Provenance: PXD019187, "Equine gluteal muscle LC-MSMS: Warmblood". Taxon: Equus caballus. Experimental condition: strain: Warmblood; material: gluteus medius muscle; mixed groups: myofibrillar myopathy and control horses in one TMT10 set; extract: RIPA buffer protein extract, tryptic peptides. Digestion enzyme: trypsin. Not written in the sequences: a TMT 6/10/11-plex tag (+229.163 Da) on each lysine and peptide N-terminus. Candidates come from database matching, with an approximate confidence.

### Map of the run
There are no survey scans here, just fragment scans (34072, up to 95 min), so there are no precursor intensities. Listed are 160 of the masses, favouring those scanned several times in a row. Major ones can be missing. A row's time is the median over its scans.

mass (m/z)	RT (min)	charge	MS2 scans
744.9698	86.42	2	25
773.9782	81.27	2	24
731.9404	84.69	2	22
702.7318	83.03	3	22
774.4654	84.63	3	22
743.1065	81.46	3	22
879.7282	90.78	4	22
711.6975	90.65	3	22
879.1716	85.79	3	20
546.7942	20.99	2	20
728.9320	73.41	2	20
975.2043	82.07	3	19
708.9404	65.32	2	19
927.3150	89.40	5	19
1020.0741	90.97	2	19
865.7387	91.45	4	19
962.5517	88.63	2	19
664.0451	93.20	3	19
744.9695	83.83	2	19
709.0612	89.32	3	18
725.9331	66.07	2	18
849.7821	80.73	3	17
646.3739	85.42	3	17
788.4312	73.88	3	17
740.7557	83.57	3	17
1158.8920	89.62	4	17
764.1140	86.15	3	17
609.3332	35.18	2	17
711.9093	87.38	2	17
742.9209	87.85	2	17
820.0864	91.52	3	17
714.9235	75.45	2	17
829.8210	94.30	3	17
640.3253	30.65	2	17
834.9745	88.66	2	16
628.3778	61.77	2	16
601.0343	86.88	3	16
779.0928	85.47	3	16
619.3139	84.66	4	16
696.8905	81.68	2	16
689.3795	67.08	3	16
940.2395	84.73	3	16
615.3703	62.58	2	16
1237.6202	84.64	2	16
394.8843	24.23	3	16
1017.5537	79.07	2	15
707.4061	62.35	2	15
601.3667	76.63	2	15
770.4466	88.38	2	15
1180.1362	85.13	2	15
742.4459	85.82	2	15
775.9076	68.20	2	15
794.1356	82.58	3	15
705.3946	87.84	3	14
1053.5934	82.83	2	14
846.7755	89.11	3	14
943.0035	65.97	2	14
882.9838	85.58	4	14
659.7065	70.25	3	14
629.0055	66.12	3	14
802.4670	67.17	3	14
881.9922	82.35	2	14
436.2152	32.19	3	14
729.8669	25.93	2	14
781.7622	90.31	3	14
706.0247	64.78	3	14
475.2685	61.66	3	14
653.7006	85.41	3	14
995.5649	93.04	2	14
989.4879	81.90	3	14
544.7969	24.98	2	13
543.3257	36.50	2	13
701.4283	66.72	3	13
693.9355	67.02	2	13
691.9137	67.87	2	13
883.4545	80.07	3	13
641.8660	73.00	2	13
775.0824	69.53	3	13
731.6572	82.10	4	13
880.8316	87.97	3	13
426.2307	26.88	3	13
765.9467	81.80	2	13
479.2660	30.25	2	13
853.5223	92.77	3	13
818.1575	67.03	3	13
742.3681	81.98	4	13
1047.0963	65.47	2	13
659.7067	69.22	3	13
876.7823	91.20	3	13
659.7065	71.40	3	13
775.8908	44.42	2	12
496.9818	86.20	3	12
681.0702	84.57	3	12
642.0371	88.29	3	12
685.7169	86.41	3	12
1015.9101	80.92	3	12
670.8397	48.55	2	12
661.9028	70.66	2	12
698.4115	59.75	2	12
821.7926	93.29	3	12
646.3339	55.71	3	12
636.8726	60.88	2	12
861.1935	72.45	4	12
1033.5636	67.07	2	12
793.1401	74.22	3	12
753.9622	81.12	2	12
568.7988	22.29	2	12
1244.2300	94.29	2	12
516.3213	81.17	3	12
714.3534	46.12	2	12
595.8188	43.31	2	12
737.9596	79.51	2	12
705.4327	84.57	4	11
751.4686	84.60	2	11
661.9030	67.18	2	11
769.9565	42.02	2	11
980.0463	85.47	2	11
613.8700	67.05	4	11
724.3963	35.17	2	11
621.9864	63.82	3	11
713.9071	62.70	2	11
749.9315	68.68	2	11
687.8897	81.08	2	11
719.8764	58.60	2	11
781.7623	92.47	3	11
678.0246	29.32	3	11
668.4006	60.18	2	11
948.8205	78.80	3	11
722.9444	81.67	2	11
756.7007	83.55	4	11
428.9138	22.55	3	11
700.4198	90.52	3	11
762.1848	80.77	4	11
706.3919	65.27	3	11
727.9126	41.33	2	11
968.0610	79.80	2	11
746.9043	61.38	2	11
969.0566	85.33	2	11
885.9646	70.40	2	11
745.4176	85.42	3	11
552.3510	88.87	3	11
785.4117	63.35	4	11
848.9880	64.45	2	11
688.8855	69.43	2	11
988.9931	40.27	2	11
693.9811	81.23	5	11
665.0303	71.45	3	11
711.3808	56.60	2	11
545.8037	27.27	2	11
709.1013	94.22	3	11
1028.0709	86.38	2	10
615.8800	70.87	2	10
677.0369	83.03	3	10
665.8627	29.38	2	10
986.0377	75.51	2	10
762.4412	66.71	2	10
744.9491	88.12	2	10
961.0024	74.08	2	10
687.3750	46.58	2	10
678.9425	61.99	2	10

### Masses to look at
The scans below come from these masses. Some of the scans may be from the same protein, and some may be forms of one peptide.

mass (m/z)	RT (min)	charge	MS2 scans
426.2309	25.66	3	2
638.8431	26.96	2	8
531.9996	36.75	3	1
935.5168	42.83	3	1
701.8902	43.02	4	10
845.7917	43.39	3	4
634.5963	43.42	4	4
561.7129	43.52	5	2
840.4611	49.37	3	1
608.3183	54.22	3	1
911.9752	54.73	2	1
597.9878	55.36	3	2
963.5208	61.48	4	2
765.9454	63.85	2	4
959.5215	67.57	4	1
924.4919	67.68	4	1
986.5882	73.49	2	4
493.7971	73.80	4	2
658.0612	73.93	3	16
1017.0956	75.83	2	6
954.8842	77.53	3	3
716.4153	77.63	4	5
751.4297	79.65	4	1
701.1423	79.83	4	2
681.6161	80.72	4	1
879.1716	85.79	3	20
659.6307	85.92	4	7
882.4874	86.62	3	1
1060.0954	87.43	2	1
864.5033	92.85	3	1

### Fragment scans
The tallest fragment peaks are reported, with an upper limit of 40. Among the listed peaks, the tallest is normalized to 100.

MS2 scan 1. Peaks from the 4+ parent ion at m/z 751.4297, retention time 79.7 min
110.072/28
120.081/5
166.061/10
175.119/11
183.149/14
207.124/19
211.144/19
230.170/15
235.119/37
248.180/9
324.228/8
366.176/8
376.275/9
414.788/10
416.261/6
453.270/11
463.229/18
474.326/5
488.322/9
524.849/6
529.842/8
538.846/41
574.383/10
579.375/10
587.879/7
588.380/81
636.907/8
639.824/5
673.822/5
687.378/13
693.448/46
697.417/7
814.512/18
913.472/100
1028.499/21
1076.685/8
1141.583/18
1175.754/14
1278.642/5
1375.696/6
Assigned peaks: 175.119 (y1 +R); 416.261 (y3 +QI); 687.378 (y6 +AAE); 913.472 (y8 +PE); 1028.499 (y9 +D); 1141.583 (y10 +L); 1278.642 (y11 +H); 639.824 (y11²⁺); 1375.696 (y12 +P); 414.788 (b3²⁺ +KIQ); 488.322 (b4²⁺ +F); 1076.685 (b5 +T); 538.846 (b5²⁺); 1175.754 (b6 +V); 588.380 (b6²⁺); 636.907 (b7²⁺ +P); 693.448 (b8²⁺ +L); 814.512 (b10²⁺ +LE); 697.417 (b14³⁺); 529.842 (b5-H2O²⁺); 579.375 (b6-H2O²⁺); 183.149 (int. PL-CO); 207.124 (int. PH-CO); 211.144 (int. PL); 235.119 (int. PH); 324.228 (int. PLL); 366.176 (int. HLD); 453.270 (int. PLLE); 463.229 (int. PHLD); 110.072 (immonium H); 120.081 (immonium F); 230.170 (tag ion)
Call: KIQFTVPLLEPHLDPEAAEQIR, probability 0.99
Source protein: Protein phosphatase 1 regulatory subunit 1A (PPP1R1A, A0A3Q2HRU2)

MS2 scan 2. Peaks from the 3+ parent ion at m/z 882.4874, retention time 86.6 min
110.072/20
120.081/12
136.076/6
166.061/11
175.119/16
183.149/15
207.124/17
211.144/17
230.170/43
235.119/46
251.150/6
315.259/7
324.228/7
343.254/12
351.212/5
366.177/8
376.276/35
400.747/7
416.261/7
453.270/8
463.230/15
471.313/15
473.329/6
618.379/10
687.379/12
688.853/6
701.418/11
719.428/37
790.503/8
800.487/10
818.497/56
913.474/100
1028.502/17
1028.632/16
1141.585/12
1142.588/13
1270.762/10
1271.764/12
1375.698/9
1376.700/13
Against scan 1, the neutral mass is about 357.25 Da lighter. Shared peaks include scan 1's y1, y3, y6, y8, y9, y10 and y12. Moved by the same mass: that scan's b5 to 719.428 (b4 here), b6 to 818.497 (b5 here).
Assigned peaks: 175.119 (y1 +R); 416.261 (y3 +QI); 687.379 (y6 +AAE); 913.474 (y8 +PE); 1028.502 (y9 +D); 1141.585 (y10 +L); 1375.698 (y12 +PH); 343.254 (b1 +I); 471.313 (b2 +Q); 618.379 (b3 +F); 719.428 (b4 +T); 818.497 (b5 +V); 1028.632 (b7 +PL); 1270.762 (b9 +LE); 701.418 (b4-H2O); 800.487 (b5-H2O); 315.259 (a1); 790.503 (a5); 183.149 (int. PL-CO); 207.124 (int. PH-CO); 211.144 (int. PL); 235.119 (int. PH); 251.150 (int. HL); 324.228 (int. PLL); 366.177 (int. HLD); 453.270 (int. PLLE); 463.230 (int. PHLD); 110.072 (immonium H); 120.081 (immonium F); 230.170 (tag ion); 1142.588 (y10+i); 1271.764 (b9+i); 1376.700 (y12+i)
Call: IQFTVPLLEPHLDPEAAEQIR, probability 0.99
Source protein: Protein phosphatase 1 regulatory subunit 1A (PPP1R1A, A0A3Q2HRU2)

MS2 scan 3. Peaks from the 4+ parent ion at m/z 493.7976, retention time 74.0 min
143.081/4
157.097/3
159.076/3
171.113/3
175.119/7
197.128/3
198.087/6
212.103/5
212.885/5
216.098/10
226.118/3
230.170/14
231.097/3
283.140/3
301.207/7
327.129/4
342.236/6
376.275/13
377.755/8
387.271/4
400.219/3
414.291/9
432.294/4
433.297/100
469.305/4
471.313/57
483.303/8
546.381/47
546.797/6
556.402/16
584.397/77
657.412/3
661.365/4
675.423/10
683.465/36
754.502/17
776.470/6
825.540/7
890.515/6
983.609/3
Assigned peaks: 376.275 (y1 +K); 433.297 (y2 +G); 546.381 (y3 +I); 675.423 (y4 +E); 776.470 (y5 +T); 890.515 (y6 +N); 301.207 (b1 +A); 414.291 (b2 +L); 471.313 (b3 +G); 584.397 (b4 +I); 683.465 (b5 +V); 754.502 (b6 +A); 825.540 (b7 +A); 983.609 (b9 +TG); 657.412 (y4-H2O); 556.402 (a4); 143.081 (int. AA); 157.097 (int. GV); 159.076 (int. TG); 171.113 (int. LG); 198.087 (int. NT-H2O); 216.098 (int. NT); 231.097 (int. TE); 230.170 (tag ion)
Call: ALGIVAATGVNTEIGK, probability 0.99
Source protein: Calcium-transporting ATPase (ATP2A1, A0A5F5PZQ9)

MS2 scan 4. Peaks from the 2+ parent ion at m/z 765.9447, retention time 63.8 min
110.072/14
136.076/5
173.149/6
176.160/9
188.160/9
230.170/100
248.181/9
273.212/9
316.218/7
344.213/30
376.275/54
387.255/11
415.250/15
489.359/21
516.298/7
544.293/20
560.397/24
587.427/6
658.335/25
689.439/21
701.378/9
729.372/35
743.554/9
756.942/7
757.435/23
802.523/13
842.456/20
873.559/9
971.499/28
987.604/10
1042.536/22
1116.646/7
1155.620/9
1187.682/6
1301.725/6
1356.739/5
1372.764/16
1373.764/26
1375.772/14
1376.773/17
Assigned peaks: 376.275 (y1 +K); 489.359 (y2 +L); 560.397 (y3 +A); 689.439 (y4 +E); 802.523 (y5 +I); 873.559 (y6 +A); 987.604 (y7 +N); 1116.646 (y8 +E); 1187.682 (y9 +A); 344.213 (b1 +N); 415.250 (b2 +A); 544.293 (b3 +E); 658.335 (b4 +N); 729.372 (b5 +A); 842.456 (b6 +I); 971.499 (b7 +E); 1042.536 (b8 +A); 1155.620 (b9 +L); 316.218 (a1); 387.255 (a2); 516.298 (a3); 701.378 (a5); 756.942 (prec-H2O²⁺); 757.435 (prec-NH3²⁺); 230.170 (tag ion)
Call: NAENAIEALK, probability 0.99
Source protein: Calcium-transporting ATPase (ATP2A1, A0A5F5PZQ9)

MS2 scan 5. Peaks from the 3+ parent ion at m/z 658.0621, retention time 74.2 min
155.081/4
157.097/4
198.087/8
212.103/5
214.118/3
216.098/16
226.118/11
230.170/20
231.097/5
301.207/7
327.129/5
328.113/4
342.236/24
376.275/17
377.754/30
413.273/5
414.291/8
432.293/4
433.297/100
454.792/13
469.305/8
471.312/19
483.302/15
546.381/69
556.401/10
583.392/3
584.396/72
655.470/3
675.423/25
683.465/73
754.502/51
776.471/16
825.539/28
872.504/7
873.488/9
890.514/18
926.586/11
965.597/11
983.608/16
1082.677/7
Same neutral mass as scan 3, in a different charge state and at about the same time. Shared peaks include that scan's b7, b9, y1, y2, y3, y4, y5 and y6.
Assigned peaks: 376.275 (y1 +K); 433.297 (y2 +G); 546.381 (y3 +I); 675.423 (y4 +E); 776.471 (y5 +T); 890.514 (y6 +N); 301.207 (b1 +A); 414.291 (b2 +L); 471.312 (b3 +G); 584.396 (b4 +I); 683.465 (b5 +V); 754.502 (b6 +A); 825.539 (b7 +A); 926.586 (b8 +T); 983.608 (b9 +G); 1082.677 (b10 +V); 872.504 (y6-H2O); 873.488 (y6-NH3); 965.597 (b9-H2O); 556.401 (a4); 655.470 (a5); 157.097 (int. GV); 198.087 (int. NT-H2O); 214.118 (int. VN); 216.098 (int. NT); 231.097 (int. TE); 230.170 (tag ion)
Call: ALGIVAATGVNTEIGK, probability 0.99
Source protein: Calcium-transporting ATPase (ATP2A1, A0A5F5PZQ9)

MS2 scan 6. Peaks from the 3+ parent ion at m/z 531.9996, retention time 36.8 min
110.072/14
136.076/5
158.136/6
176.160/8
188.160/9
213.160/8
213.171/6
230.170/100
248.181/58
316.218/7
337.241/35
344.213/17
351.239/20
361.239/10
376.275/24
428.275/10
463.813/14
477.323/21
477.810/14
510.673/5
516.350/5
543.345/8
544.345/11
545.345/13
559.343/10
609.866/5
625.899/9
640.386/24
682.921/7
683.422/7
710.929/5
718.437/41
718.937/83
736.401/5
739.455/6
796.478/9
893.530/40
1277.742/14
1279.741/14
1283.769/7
Assigned peaks: 376.275 (y1 +K); 477.323 (y2 +T); 640.386 (y3 +Y); 739.455 (y4 +V); 796.478 (y5 +G); 893.530 (y6 +P); 625.899 (y7²⁺ +K); 344.213 (b1 +N); 351.239 (b2²⁺ +K); 428.275 (b4²⁺ +PG); 477.810 (b5²⁺ +V); 559.343 (b6²⁺ +Y); 609.866 (b7²⁺ +T); 316.218 (a1); 136.076 (immonium Y); 230.170 (tag ion)
Call: NKPGVYTK, probability 0.99
Source protein: Trypsin (P00761, Sus scrofa), a common contaminant

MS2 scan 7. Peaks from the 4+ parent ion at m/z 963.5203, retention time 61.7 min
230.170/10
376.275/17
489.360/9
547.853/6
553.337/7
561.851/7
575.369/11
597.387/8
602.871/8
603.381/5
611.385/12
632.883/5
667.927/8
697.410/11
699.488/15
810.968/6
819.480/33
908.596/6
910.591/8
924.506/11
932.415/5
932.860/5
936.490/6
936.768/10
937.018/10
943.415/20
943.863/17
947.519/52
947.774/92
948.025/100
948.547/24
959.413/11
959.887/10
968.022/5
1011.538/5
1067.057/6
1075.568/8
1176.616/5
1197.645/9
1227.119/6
Assigned peaks: 376.275 (y1 +K); 489.360 (y2 +L); 910.591 (y6); 561.851 (b8²⁺); 611.385 (b9²⁺ +V); 667.927 (b10²⁺ +L); 819.480 (b13²⁺ +TSD); 1197.645 (b20²⁺); 553.337 (b8-NH3²⁺); 602.871 (b9-NH3²⁺); 810.968 (b13-NH3²⁺); 947.519 (prec-CH4SO⁴⁺); 230.170 (tag ion); 947.774 (prec-CH4SO⁴⁺+i); 948.025 (prec-CH4SO⁴⁺+2i)
Call: RRPTPATLVLTSDQSSPEIDEDRM(ox)PNPLLK, probability 0.90
Source protein: Protein phosphatase 1 regulatory subunit 1A (PPP1R1A, A0A3Q2HRU2)

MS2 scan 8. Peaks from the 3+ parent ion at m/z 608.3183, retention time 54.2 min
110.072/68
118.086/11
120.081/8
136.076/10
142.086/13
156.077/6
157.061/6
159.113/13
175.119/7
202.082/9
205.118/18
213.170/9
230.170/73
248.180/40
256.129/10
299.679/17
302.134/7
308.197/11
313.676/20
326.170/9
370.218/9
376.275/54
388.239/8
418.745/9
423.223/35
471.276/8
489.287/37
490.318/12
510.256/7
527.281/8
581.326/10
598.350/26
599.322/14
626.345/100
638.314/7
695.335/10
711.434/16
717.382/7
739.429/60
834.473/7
Assigned peaks: 118.086 (y1 +V); 205.118 (y2 +S); 388.239 (b2 +AS); 489.287 (b3 +T); 626.345 (b4 +H); 313.676 (b4²⁺); 739.429 (b5 +I); 370.218 (b5²⁺); 418.745 (b6²⁺ +P); 581.326 (b9²⁺ +PLD); 717.382 (b12²⁺ +SQG); 302.134 (y3-NH3); 471.276 (b3-H2O); 598.350 (a4); 711.434 (a5); 202.082 (int. NS); 308.197 (int. IPP); 326.170 (int. PLD); 423.223 (int. PPLD); 510.256 (int. PPLDS); 638.314 (int. PPLDSQ); 110.072 (immonium H); 230.170 (tag ion)
Call: ASTHIPPLDSQGANSV, probability 0.99
Source protein: Protein phosphatase 1 regulatory subunit 1A (PPP1R1A, A0A3Q2HRU2)

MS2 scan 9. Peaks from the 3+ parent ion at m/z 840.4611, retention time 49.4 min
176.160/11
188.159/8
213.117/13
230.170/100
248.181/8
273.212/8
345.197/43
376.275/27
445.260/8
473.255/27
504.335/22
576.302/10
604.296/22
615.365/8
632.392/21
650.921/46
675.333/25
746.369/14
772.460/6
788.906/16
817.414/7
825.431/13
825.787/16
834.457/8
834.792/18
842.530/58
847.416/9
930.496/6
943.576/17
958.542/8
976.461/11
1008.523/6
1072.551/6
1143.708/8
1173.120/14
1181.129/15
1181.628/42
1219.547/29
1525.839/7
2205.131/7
Assigned peaks: 376.275 (y1 +K); 504.335 (y2 +Q); 632.392 (y3 +Q); 842.530 (y5 +PL); 943.576 (y6 +T); 650.921 (y7²⁺ +K); 772.460 (y9²⁺ +QD); 958.542 (y13²⁺); 345.197 (b1 +D); 473.255 (b2 +Q); 604.296 (b3 +M); 675.333 (b4 +A); 746.369 (b5 +A); 847.416 (b6 +T); 976.461 (b7 +E); 1219.547 (b9 +QD); 788.906 (b10²⁺ +K); 1008.523 (b14²⁺); 1072.551 (b15²⁺ +Q); 615.365 (y3-NH3); 445.260 (a2); 576.302 (a3); 834.457 (prec-H2O³⁺); 834.792 (prec-NH3³⁺); 230.170 (tag ion)
Call: DQMAATEQDKTPLQQK, probability 0.99
Source protein: Calcium-transporting ATPase (ATP2A1, A0A5F5PZQ9)

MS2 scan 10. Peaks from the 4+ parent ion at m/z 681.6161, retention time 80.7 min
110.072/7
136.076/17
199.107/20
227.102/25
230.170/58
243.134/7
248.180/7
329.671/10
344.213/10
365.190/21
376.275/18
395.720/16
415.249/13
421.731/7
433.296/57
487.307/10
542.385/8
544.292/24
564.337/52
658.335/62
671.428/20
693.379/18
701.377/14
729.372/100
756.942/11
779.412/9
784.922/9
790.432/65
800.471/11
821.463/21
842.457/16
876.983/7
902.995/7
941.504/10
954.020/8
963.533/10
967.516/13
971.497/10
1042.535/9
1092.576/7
Compared with scan 4, this peptide measures about 1192.56 Da heavier. Recurring here: that scan's b2, b3, b4, b5, b6, b7, b8 and y1.
Assigned peaks: 376.275 (y1 +K); 433.296 (y2 +G); 564.337 (y3 +M); 693.379 (y4 +E); 790.432 (y5 +P); 395.720 (y5²⁺); 784.922 (y9²⁺); 876.983 (y11²⁺ +AL); 941.504 (y12²⁺ +E); 344.213 (b1 +N); 415.249 (b2 +A); 544.292 (b3 +E); 658.335 (b4 +N); 729.372 (b5 +A); 842.457 (b6 +I); 971.497 (b7 +E); 1042.535 (b8 +A); 756.942 (b10²⁺ +LK); 821.463 (b11²⁺ +E); 902.995 (b12²⁺ +Y); 967.516 (b13²⁺ +E); 701.377 (a5); 199.107 (int. EP-CO); 227.102 (int. EP); 243.134 (int. IE); 487.307 (int. KE); 542.385 (int. ALK); 671.428 (int. EALK); 779.412 (int. KEYE); 136.076 (immonium Y); 230.170 (tag ion)
Call: NAENAIEALKEYEPEMGK, probability 0.99
Source protein: Calcium-transporting ATPase (ATP2A1, A0A5F5PZQ9)

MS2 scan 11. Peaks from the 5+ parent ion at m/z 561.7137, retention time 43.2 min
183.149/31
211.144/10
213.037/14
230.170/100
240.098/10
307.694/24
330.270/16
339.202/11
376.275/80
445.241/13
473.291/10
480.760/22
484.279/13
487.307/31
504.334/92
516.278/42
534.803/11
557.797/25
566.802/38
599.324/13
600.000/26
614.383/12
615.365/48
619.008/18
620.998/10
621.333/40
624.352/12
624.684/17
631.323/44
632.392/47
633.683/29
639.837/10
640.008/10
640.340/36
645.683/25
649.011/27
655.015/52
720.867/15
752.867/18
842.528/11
Against scan 9, the neutral mass is about 285.17 Da heavier. Recurring here: scan 9's y1, y2, y3 and y5.
Assigned peaks: 376.275 (y1 +K); 504.334 (y2 +Q); 632.392 (y3 +Q); 842.528 (y5 +PL); 614.383 (b3 +IRD); 307.694 (b3²⁺); 445.241 (b5²⁺ +QM(ox)); 480.760 (b6²⁺ +A); 516.278 (b7²⁺ +A); 566.802 (b8²⁺ +T); 631.323 (b9²⁺ +E); 752.867 (b11²⁺ +QD); 621.333 (b12³⁺ +K); 655.015 (b13³⁺ +T); 487.307 (y2-NH3); 615.365 (y3-NH3); 557.797 (b8-H2O²⁺); 183.149 (int. PL-CO); 211.144 (int. PL); 339.202 (int. PLQ); 473.291 (int. DK); 230.170 (tag ion)
Call: IRDQM(ox)AATEQDKTPLQQK, probability 0.99
Source protein: Calcium-transporting ATPase (ATP2A1, A0A5F5PZQ9)

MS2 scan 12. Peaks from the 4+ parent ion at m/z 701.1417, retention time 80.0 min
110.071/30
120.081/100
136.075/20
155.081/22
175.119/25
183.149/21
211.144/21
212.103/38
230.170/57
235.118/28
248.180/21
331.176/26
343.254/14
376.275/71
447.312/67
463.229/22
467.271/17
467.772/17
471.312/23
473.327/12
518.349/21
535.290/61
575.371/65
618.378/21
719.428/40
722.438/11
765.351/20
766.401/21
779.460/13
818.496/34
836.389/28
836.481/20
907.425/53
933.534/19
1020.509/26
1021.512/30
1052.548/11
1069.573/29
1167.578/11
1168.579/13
Against scan 2, this peptide measures about 156.10 Da heavier. The peaks in common include that scan's b1, b2, b3, b4, b5 and y1. Shifted by that mass: that scan's y8 to 1069.573 (y9 here).
Assigned peaks: 175.119 (y1 +R); 1069.573 (y9); 535.290 (y9²⁺); 766.401 (y13²⁺); 343.254 (b1 +I); 471.312 (b2 +Q); 618.378 (b3 +F); 719.428 (b4 +T); 818.496 (b5 +V); 1052.548 (y9-NH3); 1167.578 (y10-NH3); 463.229 (int. PHLD); 110.071 (immonium H); 120.081 (immonium F); 230.170 (tag ion); 1168.579 (y10-NH3+i)
Call: IQFTVPLLEPHLDPEAAEQIRR, probability 0.90
Source protein: Protein phosphatase 1 regulatory subunit 1A (PPP1R1A, A0A3Q2HRU2)

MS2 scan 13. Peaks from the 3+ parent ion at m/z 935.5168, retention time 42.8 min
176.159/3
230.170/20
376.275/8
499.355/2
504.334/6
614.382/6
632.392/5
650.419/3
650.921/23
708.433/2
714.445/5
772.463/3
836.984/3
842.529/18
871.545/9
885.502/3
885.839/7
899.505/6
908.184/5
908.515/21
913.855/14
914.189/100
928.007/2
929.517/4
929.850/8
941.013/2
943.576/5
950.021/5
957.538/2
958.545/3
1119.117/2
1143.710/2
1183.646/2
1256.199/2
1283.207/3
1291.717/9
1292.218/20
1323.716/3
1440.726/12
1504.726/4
Same neutral mass as scan 11, at another charge and at about the same time. Recurring here: scan 11's b3, y1, y2, y3 and y5.
Assigned peaks: 376.275 (y1 +K); 504.334 (y2 +Q); 632.392 (y3 +Q); 842.529 (y5 +PL); 943.576 (y6 +T); 650.921 (y7²⁺ +K); 708.433 (y8²⁺ +D); 772.463 (y9²⁺ +Q); 836.984 (y10²⁺ +E); 958.545 (y13²⁺ +AAT); 499.355 (b2 +IR); 614.382 (b3 +D); 1504.726 (b11); 1440.726 (b11-CH4SO); 914.189 (prec-CH4SO³⁺); 929.517 (prec-H2O³⁺); 929.850 (prec-NH3³⁺); 230.170 (tag ion)
Call: IRDQM(ox)AATEQDKTPLQQK, probability 0.99
Source protein: Calcium-transporting ATPase (ATP2A1, A0A5F5PZQ9)

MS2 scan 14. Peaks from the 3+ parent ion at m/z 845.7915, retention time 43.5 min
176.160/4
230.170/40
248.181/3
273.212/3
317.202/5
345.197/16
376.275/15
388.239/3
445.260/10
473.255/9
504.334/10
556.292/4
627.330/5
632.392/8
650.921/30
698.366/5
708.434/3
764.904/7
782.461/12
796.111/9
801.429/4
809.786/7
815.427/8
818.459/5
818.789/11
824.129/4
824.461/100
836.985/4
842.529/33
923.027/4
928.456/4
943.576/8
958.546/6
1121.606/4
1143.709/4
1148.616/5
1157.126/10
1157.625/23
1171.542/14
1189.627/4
Against scan 9, the neutral mass is about 15.99 Da heavier. Recurring here: scan 9's b2, y1, y2, y3, y5, y6, y7²⁺ and y13²⁺.
Assigned peaks: 376.275 (y1 +K); 504.334 (y2 +Q); 632.392 (y3 +Q); 842.529 (y5 +PL); 943.576 (y6 +T); 650.921 (y7²⁺ +K); 708.434 (y8²⁺ +D); 836.985 (y10²⁺ +EQ); 923.027 (y12²⁺ +AT); 958.546 (y13²⁺ +A); 345.197 (b1 +D); 473.255 (b2 +Q); 556.292 (b3-CH4SO); 627.330 (b4-CH4SO); 698.366 (b5-CH4SO); 928.456 (b7-CH4SO); 1171.542 (b9-CH4SO); 317.202 (a1); 445.260 (a2); 824.461 (prec-CH4SO³⁺); 230.170 (tag ion)
Call: DQM(ox)AATEQDKTPLQQK, probability 0.99
Source protein: Calcium-transporting ATPase (ATP2A1, A0A5F5PZQ9)

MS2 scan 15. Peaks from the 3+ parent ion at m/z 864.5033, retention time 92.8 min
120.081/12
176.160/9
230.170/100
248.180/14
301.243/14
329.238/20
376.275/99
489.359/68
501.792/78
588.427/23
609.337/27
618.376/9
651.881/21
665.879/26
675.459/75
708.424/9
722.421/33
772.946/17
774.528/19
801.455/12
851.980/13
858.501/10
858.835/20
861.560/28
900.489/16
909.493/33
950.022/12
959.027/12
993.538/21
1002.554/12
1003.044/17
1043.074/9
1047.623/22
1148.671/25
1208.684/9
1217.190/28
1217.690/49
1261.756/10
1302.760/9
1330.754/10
Assigned peaks: 376.275 (y1 +K); 489.359 (y2 +I); 588.427 (y3 +V); 675.459 (y4 +S); 774.528 (y5 +V); 861.560 (y6 +S); 1047.623 (y8 +GE); 1148.671 (y9 +T); 1261.756 (y10 +L); 501.792 (b7²⁺); 609.337 (b9²⁺ +QS); 1330.754 (b10 +I); 665.879 (b10²⁺); 722.421 (b11²⁺ +L); 772.946 (b12²⁺ +T); 801.455 (b13²⁺ +G); 909.493 (b15²⁺ +ES); 959.027 (b16²⁺ +V); 900.489 (b15-H2O²⁺); 950.022 (b16-H2O²⁺); 993.538 (b17-H2O²⁺); 1043.074 (b18-H2O²⁺); 1302.760 (a10); 858.501 (prec-H2O³⁺); 858.835 (prec-NH3³⁺); 230.170 (tag ion)
Call: STTLRVDQSILTGESVSVIK, probability 0.99
Source protein: Calcium-transporting ATPase (ATP2A1, A0A5F5PZQ9)

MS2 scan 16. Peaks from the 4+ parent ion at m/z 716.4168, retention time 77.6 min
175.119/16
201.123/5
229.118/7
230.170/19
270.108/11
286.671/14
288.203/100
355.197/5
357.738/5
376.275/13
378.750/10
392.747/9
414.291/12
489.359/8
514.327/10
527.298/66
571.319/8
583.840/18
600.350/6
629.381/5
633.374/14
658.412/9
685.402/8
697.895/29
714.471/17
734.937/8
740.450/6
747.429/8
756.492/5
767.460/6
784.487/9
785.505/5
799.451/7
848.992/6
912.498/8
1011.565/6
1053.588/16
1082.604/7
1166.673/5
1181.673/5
Assigned peaks: 175.119 (y1 +R); 288.203 (y2 +I); 571.319 (y5 +PAD); 514.327 (y7²⁺ +KV); 600.350 (y9²⁺ +GD); 685.402 (y11²⁺ +AV); 734.937 (y12²⁺ +V); 799.451 (y13²⁺ +E); 848.992 (y14²⁺ +V); 286.671 (b3²⁺ +ARD); 784.487 (b5 +IV); 392.747 (b5²⁺); 1053.588 (b8 +PGD); 527.298 (b8²⁺); 1166.673 (b9 +I); 583.840 (b9²⁺); 633.374 (b10²⁺ +V); 697.895 (b11²⁺ +E); 747.429 (b12²⁺ +V); 1181.673 (y9-H2O); 767.460 (b5-NH3); 756.492 (a5); 201.123 (int. DI-CO); 229.118 (int. DI); 270.108 (int. PGD); 629.381 (int. VGDK); 230.170 (tag ion)
Call: ARDIVPGDIVEVAVGDKVPADIR, probability 0.70; alternatively ARDIVPGDIVEVAVGDKVPADLR, probability 0.30
Source protein: Calcium-transporting ATPase (ATP2A1, A0A5F5PZQ9)

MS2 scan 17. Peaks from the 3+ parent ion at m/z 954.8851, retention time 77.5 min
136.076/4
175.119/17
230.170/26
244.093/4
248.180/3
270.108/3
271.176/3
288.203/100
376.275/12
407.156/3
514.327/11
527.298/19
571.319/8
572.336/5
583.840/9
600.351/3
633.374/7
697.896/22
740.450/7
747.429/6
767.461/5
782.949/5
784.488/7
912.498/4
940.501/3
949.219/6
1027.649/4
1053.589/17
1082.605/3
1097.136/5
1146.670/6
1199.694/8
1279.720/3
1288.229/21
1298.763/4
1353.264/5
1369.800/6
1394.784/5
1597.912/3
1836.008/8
Assigned peaks: 175.119 (y1 +R); 288.203 (y2 +I); 571.319 (y5 +PAD); 1027.649 (y7 +KV); 514.327 (y7²⁺); 1199.694 (y9 +GD); 600.351 (y9²⁺); 1298.763 (y10 +V); 1369.800 (y11 +A); 1597.912 (y13 +EV); 572.336 (b3 +ARD); 784.488 (b5 +IV); 1053.589 (b8 +PGD); 527.298 (b8²⁺); 583.840 (b9²⁺ +I); 633.374 (b10²⁺ +V); 1394.784 (b11 +E); 697.896 (b11²⁺); 747.429 (b12²⁺ +V); 782.949 (b13²⁺ +A); 1836.008 (b16 +VGD); 1097.136 (b17²⁺ +K); 1146.670 (b18²⁺ +V); 1288.229 (b21²⁺ +PAD); 271.176 (y2-NH3); 767.461 (b5-NH3); 1279.720 (b21-NH3²⁺); 949.219 (prec-NH3³⁺); 270.108 (int. PGD); 230.170 (tag ion)
Call: ARDIVPGDIVEVAVGDKVPADIR, probability 0.70; alternatively ARDIVPGDIVEVAVGDKVPADLR, probability 0.30
Source protein: Calcium-transporting ATPase (ATP2A1, A0A5F5PZQ9)

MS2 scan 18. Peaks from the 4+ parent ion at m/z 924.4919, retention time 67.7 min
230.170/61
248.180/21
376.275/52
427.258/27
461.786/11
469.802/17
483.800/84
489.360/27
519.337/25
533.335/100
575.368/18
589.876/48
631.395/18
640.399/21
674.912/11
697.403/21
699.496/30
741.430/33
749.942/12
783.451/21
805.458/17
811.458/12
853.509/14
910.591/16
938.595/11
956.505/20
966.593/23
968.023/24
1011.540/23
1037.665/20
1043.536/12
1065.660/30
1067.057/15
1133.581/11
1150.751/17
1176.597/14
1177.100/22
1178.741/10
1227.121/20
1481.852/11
Compared with scan 7, the neutral mass is about 156.11 Da lighter. Shared peaks include scan 7's y1, y2 and y6. Moved by the same mass, divided by the ion's charge: that scan's b8²⁺ to 483.800 (b7²⁺ here), b9²⁺ to 533.335 (b8²⁺ here), b10²⁺ to 589.876 (b9²⁺ here), b13²⁺ to 741.430 (b12²⁺ here).
Assigned peaks: 376.275 (y1 +K); 489.360 (y2 +L); 699.496 (y4 +PL); 910.591 (y6 +PN); 956.505 (y14²⁺); 1043.536 (y16²⁺ +SS); 853.509 (b6); 427.258 (b6²⁺); 966.593 (b7 +L); 483.800 (b7²⁺); 1065.660 (b8 +V); 533.335 (b8²⁺); 1178.741 (b9 +L); 589.876 (b9²⁺); 640.399 (b10²⁺ +T); 1481.852 (b12 +SD); 741.430 (b12²⁺); 805.458 (b13²⁺ +Q); 1011.540 (y16-CH4SO²⁺); 631.395 (b10-H2O²⁺); 674.912 (b11-H2O²⁺); 938.595 (a7); 1037.665 (a8); 1150.751 (a9); 230.170 (tag ion)
Call: RPTPATLVLTSDQSSPEIDEDRM(ox)PNPLLK, probability 0.90
Source protein: Protein phosphatase 1 regulatory subunit 1A (PPP1R1A, A0A3Q2HRU2)

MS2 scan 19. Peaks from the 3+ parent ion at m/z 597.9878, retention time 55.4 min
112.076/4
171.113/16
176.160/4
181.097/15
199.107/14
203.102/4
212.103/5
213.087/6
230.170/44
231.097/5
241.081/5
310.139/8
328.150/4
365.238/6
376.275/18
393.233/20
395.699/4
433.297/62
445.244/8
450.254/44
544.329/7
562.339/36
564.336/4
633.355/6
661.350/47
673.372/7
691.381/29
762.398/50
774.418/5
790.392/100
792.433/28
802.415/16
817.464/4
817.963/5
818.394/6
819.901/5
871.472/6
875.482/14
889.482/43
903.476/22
Assigned peaks: 376.275 (y1 +K); 433.297 (y2 +G); 562.339 (y3 +E); 691.381 (y4 +E); 792.433 (y5 +T); 889.482 (y6 +P); 445.244 (y6²⁺); 393.233 (b1 +Y); 450.254 (b2 +G); 661.350 (b4 +PN); 790.392 (b5 +E); 903.476 (b6 +L); 544.329 (y3-H2O); 673.372 (y4-H2O); 774.418 (y5-H2O); 871.472 (y6-H2O); 365.238 (a1); 633.355 (a4); 762.398 (a5); 875.482 (a6); 171.113 (int. PT-CO); 181.097 (int. PT-H2O); 199.107 (int. PT); 203.102 (int. TE-CO); 212.103 (int. PN); 213.087 (int. TE-H2O); 231.097 (int. TE); 310.139 (int. PTE-H2O); 328.150 (int. PTE); 230.170 (tag ion)
Call: YGPNELPTEEGK, probability 0.99
Source protein: Calcium-transporting ATPase (ATP2A1, A0A5F5PZQ9)

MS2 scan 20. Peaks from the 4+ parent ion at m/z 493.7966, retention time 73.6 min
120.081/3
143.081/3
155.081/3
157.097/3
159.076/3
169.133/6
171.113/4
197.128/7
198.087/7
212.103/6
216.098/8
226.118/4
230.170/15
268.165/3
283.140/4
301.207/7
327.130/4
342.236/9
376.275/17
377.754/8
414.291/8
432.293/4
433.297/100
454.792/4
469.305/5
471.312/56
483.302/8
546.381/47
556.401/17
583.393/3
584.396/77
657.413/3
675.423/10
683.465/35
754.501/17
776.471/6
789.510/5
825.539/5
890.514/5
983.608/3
Same precursor as scan 3 and at about the same time. Recurring here: that scan's b7, b9, y1, y2, y3, y4, y5 and y6.
Assigned peaks: 376.275 (y1 +K); 433.297 (y2 +G); 546.381 (y3 +I); 675.423 (y4 +E); 776.471 (y5 +T); 890.514 (y6 +N); 301.207 (b1 +A); 414.291 (b2 +L); 471.312 (b3 +G); 584.396 (b4 +I); 683.465 (b5 +V); 754.501 (b6 +A); 825.539 (b7 +A); 983.608 (b9 +TG); 657.413 (y4-H2O); 556.401 (a4); 143.081 (int. AA); 157.097 (int. GV); 159.076 (int. TG); 171.113 (int. LG); 198.087 (int. NT-H2O); 216.098 (int. NT); 230.170 (tag ion)
Call: ALGIVAATGVNTEIGK, probability 0.99
Source protein: Calcium-transporting ATPase (ATP2A1, A0A5F5PZQ9)

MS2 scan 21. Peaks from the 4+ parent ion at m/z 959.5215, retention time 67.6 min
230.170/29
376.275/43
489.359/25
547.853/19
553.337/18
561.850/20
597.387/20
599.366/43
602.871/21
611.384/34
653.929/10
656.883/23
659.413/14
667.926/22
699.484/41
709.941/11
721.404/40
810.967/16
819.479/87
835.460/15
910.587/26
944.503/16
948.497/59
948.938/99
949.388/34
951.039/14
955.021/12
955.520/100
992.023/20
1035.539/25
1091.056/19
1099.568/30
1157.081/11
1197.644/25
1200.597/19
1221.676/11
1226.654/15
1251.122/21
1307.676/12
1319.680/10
Compared with scan 7, this peptide measures about 16.00 Da lighter. The peaks in common include that scan's b8²⁺, b9²⁺, b10²⁺, b13²⁺, b20²⁺, y1, y2 and y6.
Assigned peaks: 376.275 (y1 +K); 489.359 (y2 +L); 910.587 (y6); 599.366 (y8²⁺ +RM); 656.883 (y9²⁺ +D); 721.404 (y10²⁺ +E); 835.460 (y12²⁺ +ID); 992.023 (y15²⁺ +SPE); 1035.539 (y16²⁺ +S); 1099.568 (y17²⁺ +Q); 1157.081 (y18²⁺ +D); 1200.597 (y19²⁺ +S); 1251.122 (y20²⁺ +T); 561.850 (b8²⁺); 611.384 (b9²⁺ +V); 667.926 (b10²⁺ +L); 819.479 (b13²⁺ +TSD); 1197.644 (b20²⁺); 1319.680 (b22²⁺ +ED); 1091.056 (y17-NH3²⁺); 553.337 (b8-NH3²⁺); 602.871 (b9-NH3²⁺); 659.413 (b10-NH3²⁺); 709.941 (b11-NH3²⁺); 810.967 (b13-NH3²⁺); 955.021 (prec-H2O⁴⁺); 230.170 (tag ion)
Call: RRPTPATLVLTSDQSSPEIDEDRMPNPLLK, probability 0.99
Source protein: Protein phosphatase 1 regulatory subunit 1A (PPP1R1A, A0A3Q2HRU2)

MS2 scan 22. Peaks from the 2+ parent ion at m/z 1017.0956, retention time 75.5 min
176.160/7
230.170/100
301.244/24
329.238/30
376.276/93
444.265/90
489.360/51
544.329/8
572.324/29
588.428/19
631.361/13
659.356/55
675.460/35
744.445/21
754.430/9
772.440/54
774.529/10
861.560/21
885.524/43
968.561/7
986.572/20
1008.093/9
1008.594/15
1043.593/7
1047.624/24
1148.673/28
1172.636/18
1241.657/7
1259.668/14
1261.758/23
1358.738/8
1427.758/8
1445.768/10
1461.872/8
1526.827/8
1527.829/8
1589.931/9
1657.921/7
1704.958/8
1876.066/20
Compared with scan 15, this peptide measures about 558.31 Da lighter. Recurring here: scan 15's y2, y3, y4, y5, y6, y8, y9 and y10. Moved by the same mass: that scan's b10 to 772.440 (b5 here).
Assigned peaks: 376.276 (y1 +K); 489.360 (y2 +I); 588.428 (y3 +V); 675.460 (y4 +S); 774.529 (y5 +V); 861.560 (y6 +S); 1047.624 (y8 +GE); 1148.673 (y9 +T); 1261.758 (y10 +L); 1461.872 (y12 +SI); 1589.931 (y13 +Q); 1704.958 (y14 +D); 329.238 (b1 +V); 444.265 (b2 +D); 572.324 (b3 +Q); 659.356 (b4 +S); 772.440 (b5 +I); 885.524 (b6 +L); 986.572 (b7 +T); 1043.593 (b8 +G); 1172.636 (b9 +E); 1259.668 (b10 +S); 1358.738 (b11 +V); 1445.768 (b12 +S); 1657.921 (b14 +VI); 754.430 (b5-H2O); 968.561 (b7-H2O); 1241.657 (b10-H2O); 1427.758 (b12-H2O); 1526.827 (b13-H2O); 301.244 (a1); 544.329 (a3); 631.361 (a4); 744.445 (a5); 1008.093 (prec-H2O²⁺); 1008.594 (prec-NH3²⁺); 230.170 (tag ion); 1527.829 (b13-H2O+i)
Call: VDQSILTGESVSVIK, probability 0.99
Source protein: Calcium-transporting ATPase (ATP2A1, A0A5F5PZQ9)

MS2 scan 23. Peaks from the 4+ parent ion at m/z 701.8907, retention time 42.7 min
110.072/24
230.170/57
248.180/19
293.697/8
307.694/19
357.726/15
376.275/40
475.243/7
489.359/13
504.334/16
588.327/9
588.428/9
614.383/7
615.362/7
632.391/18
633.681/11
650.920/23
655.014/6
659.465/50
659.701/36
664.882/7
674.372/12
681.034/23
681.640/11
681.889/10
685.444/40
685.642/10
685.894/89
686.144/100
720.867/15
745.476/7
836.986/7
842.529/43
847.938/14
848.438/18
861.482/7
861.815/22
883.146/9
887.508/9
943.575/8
The same neutral mass as scan 11, at another charge. Shared peaks include scan 11's b3, b3²⁺, b13³⁺, y1, y2, y3 and y5.
Assigned peaks: 376.275 (y1 +K); 504.334 (y2 +Q); 632.391 (y3 +Q); 745.476 (y4 +L); 842.529 (y5 +P); 943.575 (y6 +T); 650.920 (y7²⁺ +K); 836.986 (y10²⁺ +EQD); 887.508 (y11²⁺ +T); 614.383 (b3 +IRD); 307.694 (b3²⁺); 655.014 (b13³⁺); 615.362 (y3-NH3); 685.894 (prec-CH4SO⁴⁺); 230.170 (tag ion); 686.144 (prec-CH4SO⁴⁺+i)
Call: IRDQM(ox)AATEQDKTPLQQK, probability 0.99
Source protein: Calcium-transporting ATPase (ATP2A1, A0A5F5PZQ9)

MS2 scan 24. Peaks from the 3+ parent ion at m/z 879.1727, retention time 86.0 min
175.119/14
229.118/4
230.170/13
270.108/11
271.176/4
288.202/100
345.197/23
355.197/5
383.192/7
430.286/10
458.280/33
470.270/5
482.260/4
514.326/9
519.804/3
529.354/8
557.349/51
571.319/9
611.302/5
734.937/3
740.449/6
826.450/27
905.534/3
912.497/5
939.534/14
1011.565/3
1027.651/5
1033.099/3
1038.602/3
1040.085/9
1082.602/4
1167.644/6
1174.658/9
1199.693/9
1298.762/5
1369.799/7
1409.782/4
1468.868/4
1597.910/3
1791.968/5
Assigned peaks: 175.119 (y1 +R); 288.202 (y2 +I); 571.319 (y5 +PAD); 1027.651 (y7 +KV); 514.326 (y7²⁺); 1199.693 (y9 +GD); 1298.762 (y10 +V); 1369.799 (y11 +A); 1468.868 (y12 +V); 734.937 (y12²⁺); 1597.910 (y13 +E); 905.534 (y15²⁺ +IV); 1040.085 (y18²⁺ +PGD); 345.197 (b1 +D); 458.280 (b2 +I); 557.349 (b3 +V); 826.450 (b6 +PGD); 939.534 (b7 +I); 1038.602 (b8 +V); 1167.644 (b9 +E); 1033.099 (b16²⁺); 1174.658 (b19²⁺ +PAD); 271.176 (y2-NH3); 430.286 (a2); 529.354 (a3); 229.118 (int. DI); 270.108 (int. PGD); 383.192 (int. PGDI); 482.260 (int. PGDIV); 611.302 (int. PGDIVE); 230.170 (tag ion)
Call: DIVPGDIVEVAVGDKVPADIR, probability 0.70; alternatively DIVPGDIVEVAVGDKVPADLR, probability 0.30
Source protein: Calcium-transporting ATPase (ATP2A1, A0A5F5PZQ9)

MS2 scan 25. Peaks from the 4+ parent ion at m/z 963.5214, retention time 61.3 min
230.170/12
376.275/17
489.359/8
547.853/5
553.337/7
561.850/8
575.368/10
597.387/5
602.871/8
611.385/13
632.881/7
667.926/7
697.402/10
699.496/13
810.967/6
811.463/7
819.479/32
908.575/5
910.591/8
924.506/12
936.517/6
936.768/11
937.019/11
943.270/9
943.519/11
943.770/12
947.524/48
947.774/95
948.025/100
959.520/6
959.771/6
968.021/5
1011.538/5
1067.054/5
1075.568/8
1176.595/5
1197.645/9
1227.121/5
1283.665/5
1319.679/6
Same precursor as scan 7 and at about the same time. Shared peaks include that scan's b8²⁺, b9²⁺, b10²⁺, b13²⁺, b20²⁺, y1, y2 and y6.
Assigned peaks: 376.275 (y1 +K); 489.359 (y2 +L); 699.496 (y4 +PL); 910.591 (y6 +PN); 561.850 (b8²⁺); 611.385 (b9²⁺ +V); 667.926 (b10²⁺ +L); 819.479 (b13²⁺ +TSD); 1197.645 (b20²⁺); 1319.679 (b22²⁺ +ED); 553.337 (b8-NH3²⁺); 602.871 (b9-NH3²⁺); 810.967 (b13-NH3²⁺); 947.524 (prec-CH4SO⁴⁺); 230.170 (tag ion); 811.463 (b13-NH3²⁺+i); 947.774 (prec-CH4SO⁴⁺+i); 948.025 (prec-CH4SO⁴⁺+2i)
Call: RRPTPATLVLTSDQSSPEIDEDRM(ox)PNPLLK, probability 0.90
Source protein: Protein phosphatase 1 regulatory subunit 1A (PPP1R1A, A0A3Q2HRU2)

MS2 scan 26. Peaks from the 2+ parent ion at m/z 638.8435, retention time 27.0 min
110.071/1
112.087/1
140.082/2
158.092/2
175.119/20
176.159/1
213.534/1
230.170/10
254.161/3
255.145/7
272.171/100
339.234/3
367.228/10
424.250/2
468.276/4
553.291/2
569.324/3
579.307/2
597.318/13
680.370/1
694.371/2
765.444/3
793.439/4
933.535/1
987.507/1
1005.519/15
Assigned peaks: 175.119 (y1 +R); 272.171 (y2 +P); 680.370 (y6); 367.228 (b1 +H); 468.276 (b2 +T); 597.318 (b3 +E); 694.371 (b4 +P); 793.439 (b5 +V); 1005.519 (b7 +PD); 158.092 (y1-NH3); 254.161 (y2-H2O); 255.145 (y2-NH3); 579.307 (b3-H2O); 987.507 (b7-H2O); 339.234 (a1); 569.324 (a3); 765.444 (a5); 110.071 (immonium H); 112.087 (immonium R-NH3); 230.170 (tag ion)
Call: HTEPVPDPR, probability 0.99
Source protein: Calcium-transporting ATPase (ATP2A1, A0A5F5PZQ9)

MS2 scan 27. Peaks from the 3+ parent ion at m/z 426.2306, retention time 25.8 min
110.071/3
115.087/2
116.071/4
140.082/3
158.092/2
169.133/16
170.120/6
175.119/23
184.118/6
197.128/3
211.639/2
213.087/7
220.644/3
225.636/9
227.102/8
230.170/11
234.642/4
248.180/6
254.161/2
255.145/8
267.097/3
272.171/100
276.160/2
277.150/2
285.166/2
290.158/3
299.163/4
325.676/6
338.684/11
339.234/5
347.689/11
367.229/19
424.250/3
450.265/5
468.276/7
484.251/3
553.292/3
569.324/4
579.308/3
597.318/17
Same neutral mass as scan 26, in a different charge state. Shared peaks include scan 26's b1, b2, b3, y1 and y2.
Assigned peaks: 175.119 (y1 +R); 272.171 (y2 +P); 484.251 (y4 +PD); 367.229 (b1 +H); 184.118 (b1²⁺); 468.276 (b2 +T); 234.642 (b2²⁺); 597.318 (b3 +E); 299.163 (b3²⁺); 347.689 (b4²⁺ +P); 158.092 (y1-NH3); 254.161 (y2-H2O); 255.145 (y2-NH3); 450.265 (b2-H2O); 225.636 (b2-H2O²⁺); 579.308 (b3-H2O); 290.158 (b3-H2O²⁺); 338.684 (b4-H2O²⁺); 339.234 (a1); 569.324 (a3); 169.133 (int. PV-CO); 197.128 (int. PV); 213.087 (int. PD); 227.102 (int. EP); 110.071 (immonium H); 230.170 (tag ion)
Call: HTEPVPDPR, probability 0.99
Source protein: Calcium-transporting ATPase (ATP2A1, A0A5F5PZQ9)

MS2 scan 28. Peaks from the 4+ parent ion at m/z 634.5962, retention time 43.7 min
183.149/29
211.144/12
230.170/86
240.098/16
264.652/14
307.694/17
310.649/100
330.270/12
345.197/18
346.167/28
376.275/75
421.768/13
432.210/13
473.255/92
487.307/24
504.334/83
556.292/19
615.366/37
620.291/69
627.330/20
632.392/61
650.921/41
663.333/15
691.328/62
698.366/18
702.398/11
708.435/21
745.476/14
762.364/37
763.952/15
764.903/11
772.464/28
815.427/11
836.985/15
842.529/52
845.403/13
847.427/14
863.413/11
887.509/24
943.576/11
Same neutral mass as scan 14, in a different charge state and at about the same time. Shared peaks include scan 14's y1, y2, y3, y5, y6, y7²⁺, y8²⁺ and y10²⁺.
Assigned peaks: 376.275 (y1 +K); 504.334 (y2 +Q); 632.392 (y3 +Q); 745.476 (y4 +L); 842.529 (y5 +P); 421.768 (y5²⁺); 943.576 (y6 +T); 650.921 (y7²⁺ +K); 708.435 (y8²⁺ +D); 772.464 (y9²⁺ +Q); 836.985 (y10²⁺ +E); 887.509 (y11²⁺ +T); 345.197 (b1 +D); 473.255 (b2 +Q); 620.291 (b3 +M(ox)); 691.328 (b4 +A); 762.364 (b5 +A); 863.413 (b6 +T); 847.427 (b11²⁺); 487.307 (y2-NH3); 615.366 (y3-NH3); 763.952 (y9-NH3²⁺); 556.292 (b3-CH4SO); 627.330 (b4-CH4SO); 698.366 (b5-CH4SO); 845.403 (b6-H2O); 663.333 (a4); 183.149 (int. PL-CO); 211.144 (int. PL); 702.398 (int. QDKT); 230.170 (tag ion)
Call: DQM(ox)AATEQDKTPLQQK, probability 0.99
Source protein: Calcium-transporting ATPase (ATP2A1, A0A5F5PZQ9)

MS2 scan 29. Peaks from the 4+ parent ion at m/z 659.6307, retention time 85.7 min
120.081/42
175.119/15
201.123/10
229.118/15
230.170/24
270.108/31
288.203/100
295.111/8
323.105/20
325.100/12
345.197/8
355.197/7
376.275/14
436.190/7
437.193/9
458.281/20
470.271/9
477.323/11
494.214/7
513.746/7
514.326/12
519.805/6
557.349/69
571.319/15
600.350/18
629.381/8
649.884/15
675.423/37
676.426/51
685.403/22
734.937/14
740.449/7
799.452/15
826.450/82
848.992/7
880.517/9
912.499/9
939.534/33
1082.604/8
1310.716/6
Assigned peaks: 175.119 (y1 +R); 288.203 (y2 +I); 571.319 (y5 +PAD); 514.326 (y7²⁺ +KV); 600.350 (y9²⁺ +GD); 649.884 (y10²⁺ +V); 685.403 (y11²⁺ +A); 734.937 (y12²⁺ +V); 799.452 (y13²⁺ +E); 848.992 (y14²⁺ +V); 345.197 (b1 +D); 458.281 (b2 +I); 557.349 (b3 +V); 826.450 (b6 +PGD); 939.534 (b7 +I); 201.123 (int. DI-CO); 229.118 (int. DI); 270.108 (int. PGD); 629.381 (int. VGDK); 230.170 (tag ion)
Call: DIVPGDIVEVAVGDKVPADIR, probability 0.70; alternatively DIVPGDIVEVAVGDKVPADLR, probability 0.30
Source protein: Calcium-transporting ATPase (ATP2A1, A0A5F5PZQ9)

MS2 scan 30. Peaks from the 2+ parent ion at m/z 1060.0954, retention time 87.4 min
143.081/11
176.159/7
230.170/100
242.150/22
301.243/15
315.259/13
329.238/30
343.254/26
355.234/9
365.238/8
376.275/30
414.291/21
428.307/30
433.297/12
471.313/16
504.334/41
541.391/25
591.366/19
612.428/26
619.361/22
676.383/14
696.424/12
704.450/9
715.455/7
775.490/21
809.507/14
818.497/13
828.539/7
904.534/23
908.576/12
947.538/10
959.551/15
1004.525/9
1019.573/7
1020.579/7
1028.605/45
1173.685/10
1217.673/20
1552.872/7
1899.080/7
Assigned peaks: 376.275 (y1 +K); 504.334 (y3 +GA); 619.361 (y4 +D); 676.383 (y5 +G); 343.254 (b1 +L); 414.291 (b2 +A); 471.313 (b3 +G); 696.424 (b5 +PQ); 809.507 (b6 +L); 908.576 (b7 +V); 1019.573 (y8-CH4SO); 315.259 (a1); 230.170 (tag ion); 1020.579 (y8-CH4SO+i)
Call: LAGPQLVQM(ox)FIGDGAK, probability 0.99
Source protein: 26S proteasome regulatory subunit 6A (PSMC3, F6R449)

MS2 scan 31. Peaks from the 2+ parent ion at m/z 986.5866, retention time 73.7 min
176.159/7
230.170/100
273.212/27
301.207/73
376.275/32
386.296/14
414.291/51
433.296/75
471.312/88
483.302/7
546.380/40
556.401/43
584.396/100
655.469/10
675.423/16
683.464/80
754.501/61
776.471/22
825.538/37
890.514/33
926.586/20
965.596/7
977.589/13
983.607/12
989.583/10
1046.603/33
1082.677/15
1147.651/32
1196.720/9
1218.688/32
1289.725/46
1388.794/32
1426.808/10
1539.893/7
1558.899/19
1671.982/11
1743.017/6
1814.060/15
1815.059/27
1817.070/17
Same neutral mass as scan 20, at another charge and at about the same time. Shared peaks include that scan's b7, b9, y1, y2, y3, y4, y5 and y6.
Assigned peaks: 376.275 (y1 +K); 433.296 (y2 +G); 546.380 (y3 +I); 675.423 (y4 +E); 776.471 (y5 +T); 890.514 (y6 +N); 989.583 (y7 +V); 1046.603 (y8 +G); 1147.651 (y9 +T); 1218.688 (y10 +A); 1289.725 (y11 +A); 1388.794 (y12 +V); 1558.899 (y14 +GI); 1671.982 (y15 +L); 301.207 (b1 +A); 414.291 (b2 +L); 471.312 (b3 +G); 584.396 (b4 +I); 683.464 (b5 +V); 754.501 (b6 +A); 825.538 (b7 +A); 926.586 (b8 +T); 983.607 (b9 +G); 1082.677 (b10 +V); 1196.720 (b11 +N); 1426.808 (b13 +TE); 1539.893 (b14 +I); 965.596 (b9-H2O); 273.212 (a1); 386.296 (a2); 556.401 (a4); 655.469 (a5); 977.589 (prec-H2O²⁺); 230.170 (tag ion)
Call: ALGIVAATGVNTEIGK, probability 0.99
Source protein: Calcium-transporting ATPase (ATP2A1, A0A5F5PZQ9)

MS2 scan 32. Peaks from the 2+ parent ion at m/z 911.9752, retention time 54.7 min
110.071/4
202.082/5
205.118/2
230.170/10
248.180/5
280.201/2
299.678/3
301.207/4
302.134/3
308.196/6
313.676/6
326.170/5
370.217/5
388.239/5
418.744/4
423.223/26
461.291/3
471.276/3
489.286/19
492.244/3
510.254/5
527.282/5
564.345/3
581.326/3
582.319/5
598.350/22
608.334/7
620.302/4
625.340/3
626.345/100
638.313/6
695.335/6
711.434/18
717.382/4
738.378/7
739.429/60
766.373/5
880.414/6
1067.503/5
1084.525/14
Same neutral mass as scan 8, in a different charge state. The peaks in common include scan 8's b2, b3, b4, b5, b9²⁺, b12²⁺ and y2.
Assigned peaks: 205.118 (y2 +SV); 1084.525 (y11); 301.207 (b1 +A); 388.239 (b2 +S); 489.286 (b3 +T); 626.345 (b4 +H); 739.429 (b5 +I); 581.326 (b9²⁺); 717.382 (b12²⁺ +SQG); 302.134 (y3-NH3); 1067.503 (y11-NH3); 471.276 (b3-H2O); 608.334 (b4-H2O); 461.291 (a3); 598.350 (a4); 711.434 (a5); 202.082 (int. NS); 308.196 (int. IPP); 326.170 (int. PLD); 423.223 (int. PPLD); 510.254 (int. PPLDS); 638.313 (int. PPLDSQ); 110.071 (immonium H); 230.170 (tag ion)
Call: ASTHIPPLDSQGANSV, probability 0.99
Source protein: Protein phosphatase 1 regulatory subunit 1A (PPP1R1A, A0A3Q2HRU2)

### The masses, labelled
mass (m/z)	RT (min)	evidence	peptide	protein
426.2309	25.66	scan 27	HTEPVPDPR	ATP2A1
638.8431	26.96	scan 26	HTEPVPDPR	ATP2A1
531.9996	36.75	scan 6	NKPGVYTK	Trypsin (P00761) of Sus scrofa, a contaminant
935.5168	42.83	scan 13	IRDQM(ox)AATEQDKTPLQQK	ATP2A1
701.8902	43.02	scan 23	IRDQM(ox)AATEQDKTPLQQK	ATP2A1
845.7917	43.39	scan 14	DQM(ox)AATEQDKTPLQQK	ATP2A1
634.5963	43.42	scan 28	DQM(ox)AATEQDKTPLQQK	ATP2A1
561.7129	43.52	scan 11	IRDQM(ox)AATEQDKTPLQQK	ATP2A1
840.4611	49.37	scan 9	DQMAATEQDKTPLQQK	ATP2A1
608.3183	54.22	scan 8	ASTHIPPLDSQGANSV	PPP1R1A
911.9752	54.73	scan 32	ASTHIPPLDSQGANSV	PPP1R1A
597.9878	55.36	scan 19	YGPNELPTEEGK	ATP2A1
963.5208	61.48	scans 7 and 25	RRPTPATLVLTSDQSSPEIDEDRM(ox)PNPLLK	PPP1R1A
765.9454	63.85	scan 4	NAENAIEALK	ATP2A1
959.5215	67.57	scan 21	RRPTPATLVLTSDQSSPEIDEDRMPNPLLK	PPP1R1A
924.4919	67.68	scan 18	RPTPATLVLTSDQSSPEIDEDRM(ox)PNPLLK	PPP1R1A
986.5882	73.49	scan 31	ALGIVAATGVNTEIGK	ATP2A1
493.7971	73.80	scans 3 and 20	ALGIVAATGVNTEIGK	ATP2A1
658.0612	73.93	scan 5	ALGIVAATGVNTEIGK	ATP2A1
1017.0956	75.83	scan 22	VDQSILTGESVSVIK	ATP2A1
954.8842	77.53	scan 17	ARDIVPGDIVEVAVGDKVPADIR (I or L uncertain)	ATP2A1
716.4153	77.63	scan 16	ARDIVPGDIVEVAVGDKVPADIR (I or L uncertain)	ATP2A1
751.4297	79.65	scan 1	KIQFTVPLLEPHLDPEAAEQIR	PPP1R1A
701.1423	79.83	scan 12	IQFTVPLLEPHLDPEAAEQIRR	PPP1R1A
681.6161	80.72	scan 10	NAENAIEALKEYEPEMGK	ATP2A1
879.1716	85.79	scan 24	DIVPGDIVEVAVGDKVPADIR (I or L uncertain)	ATP2A1
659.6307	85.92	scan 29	DIVPGDIVEVAVGDKVPADIR (I or L uncertain)	ATP2A1
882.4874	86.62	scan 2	IQFTVPLLEPHLDPEAAEQIR	PPP1R1A
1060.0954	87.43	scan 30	LAGPQLVQM(ox)FIGDGAK	PSMC3
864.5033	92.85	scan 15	STTLRVDQSILTGESVSVIK	ATP2A1

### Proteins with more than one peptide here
- Scans 1, 2, 7, 8, 12, 18, 21, 25 and 32: 6 peptides of Protein phosphatase 1 regulatory subunit 1A (PPP1R1A, A0A3Q2HRU2). These scans cover residues 91-143 and 264-279 of its 279 residues.
- Scans 3, 4, 5, 9, 10, 11, 13, 14, 15, 16, 17, 19, 20, 22, 23, 24, 26, 27, 28, 29 and 31: 11 peptides of Calcium-transporting ATPase (ATP2A1, A0A5F5PZQ9). These scans cover residues 36-47, 111-128, 142-164, 170-198 and 219-252 of its 1000 residues.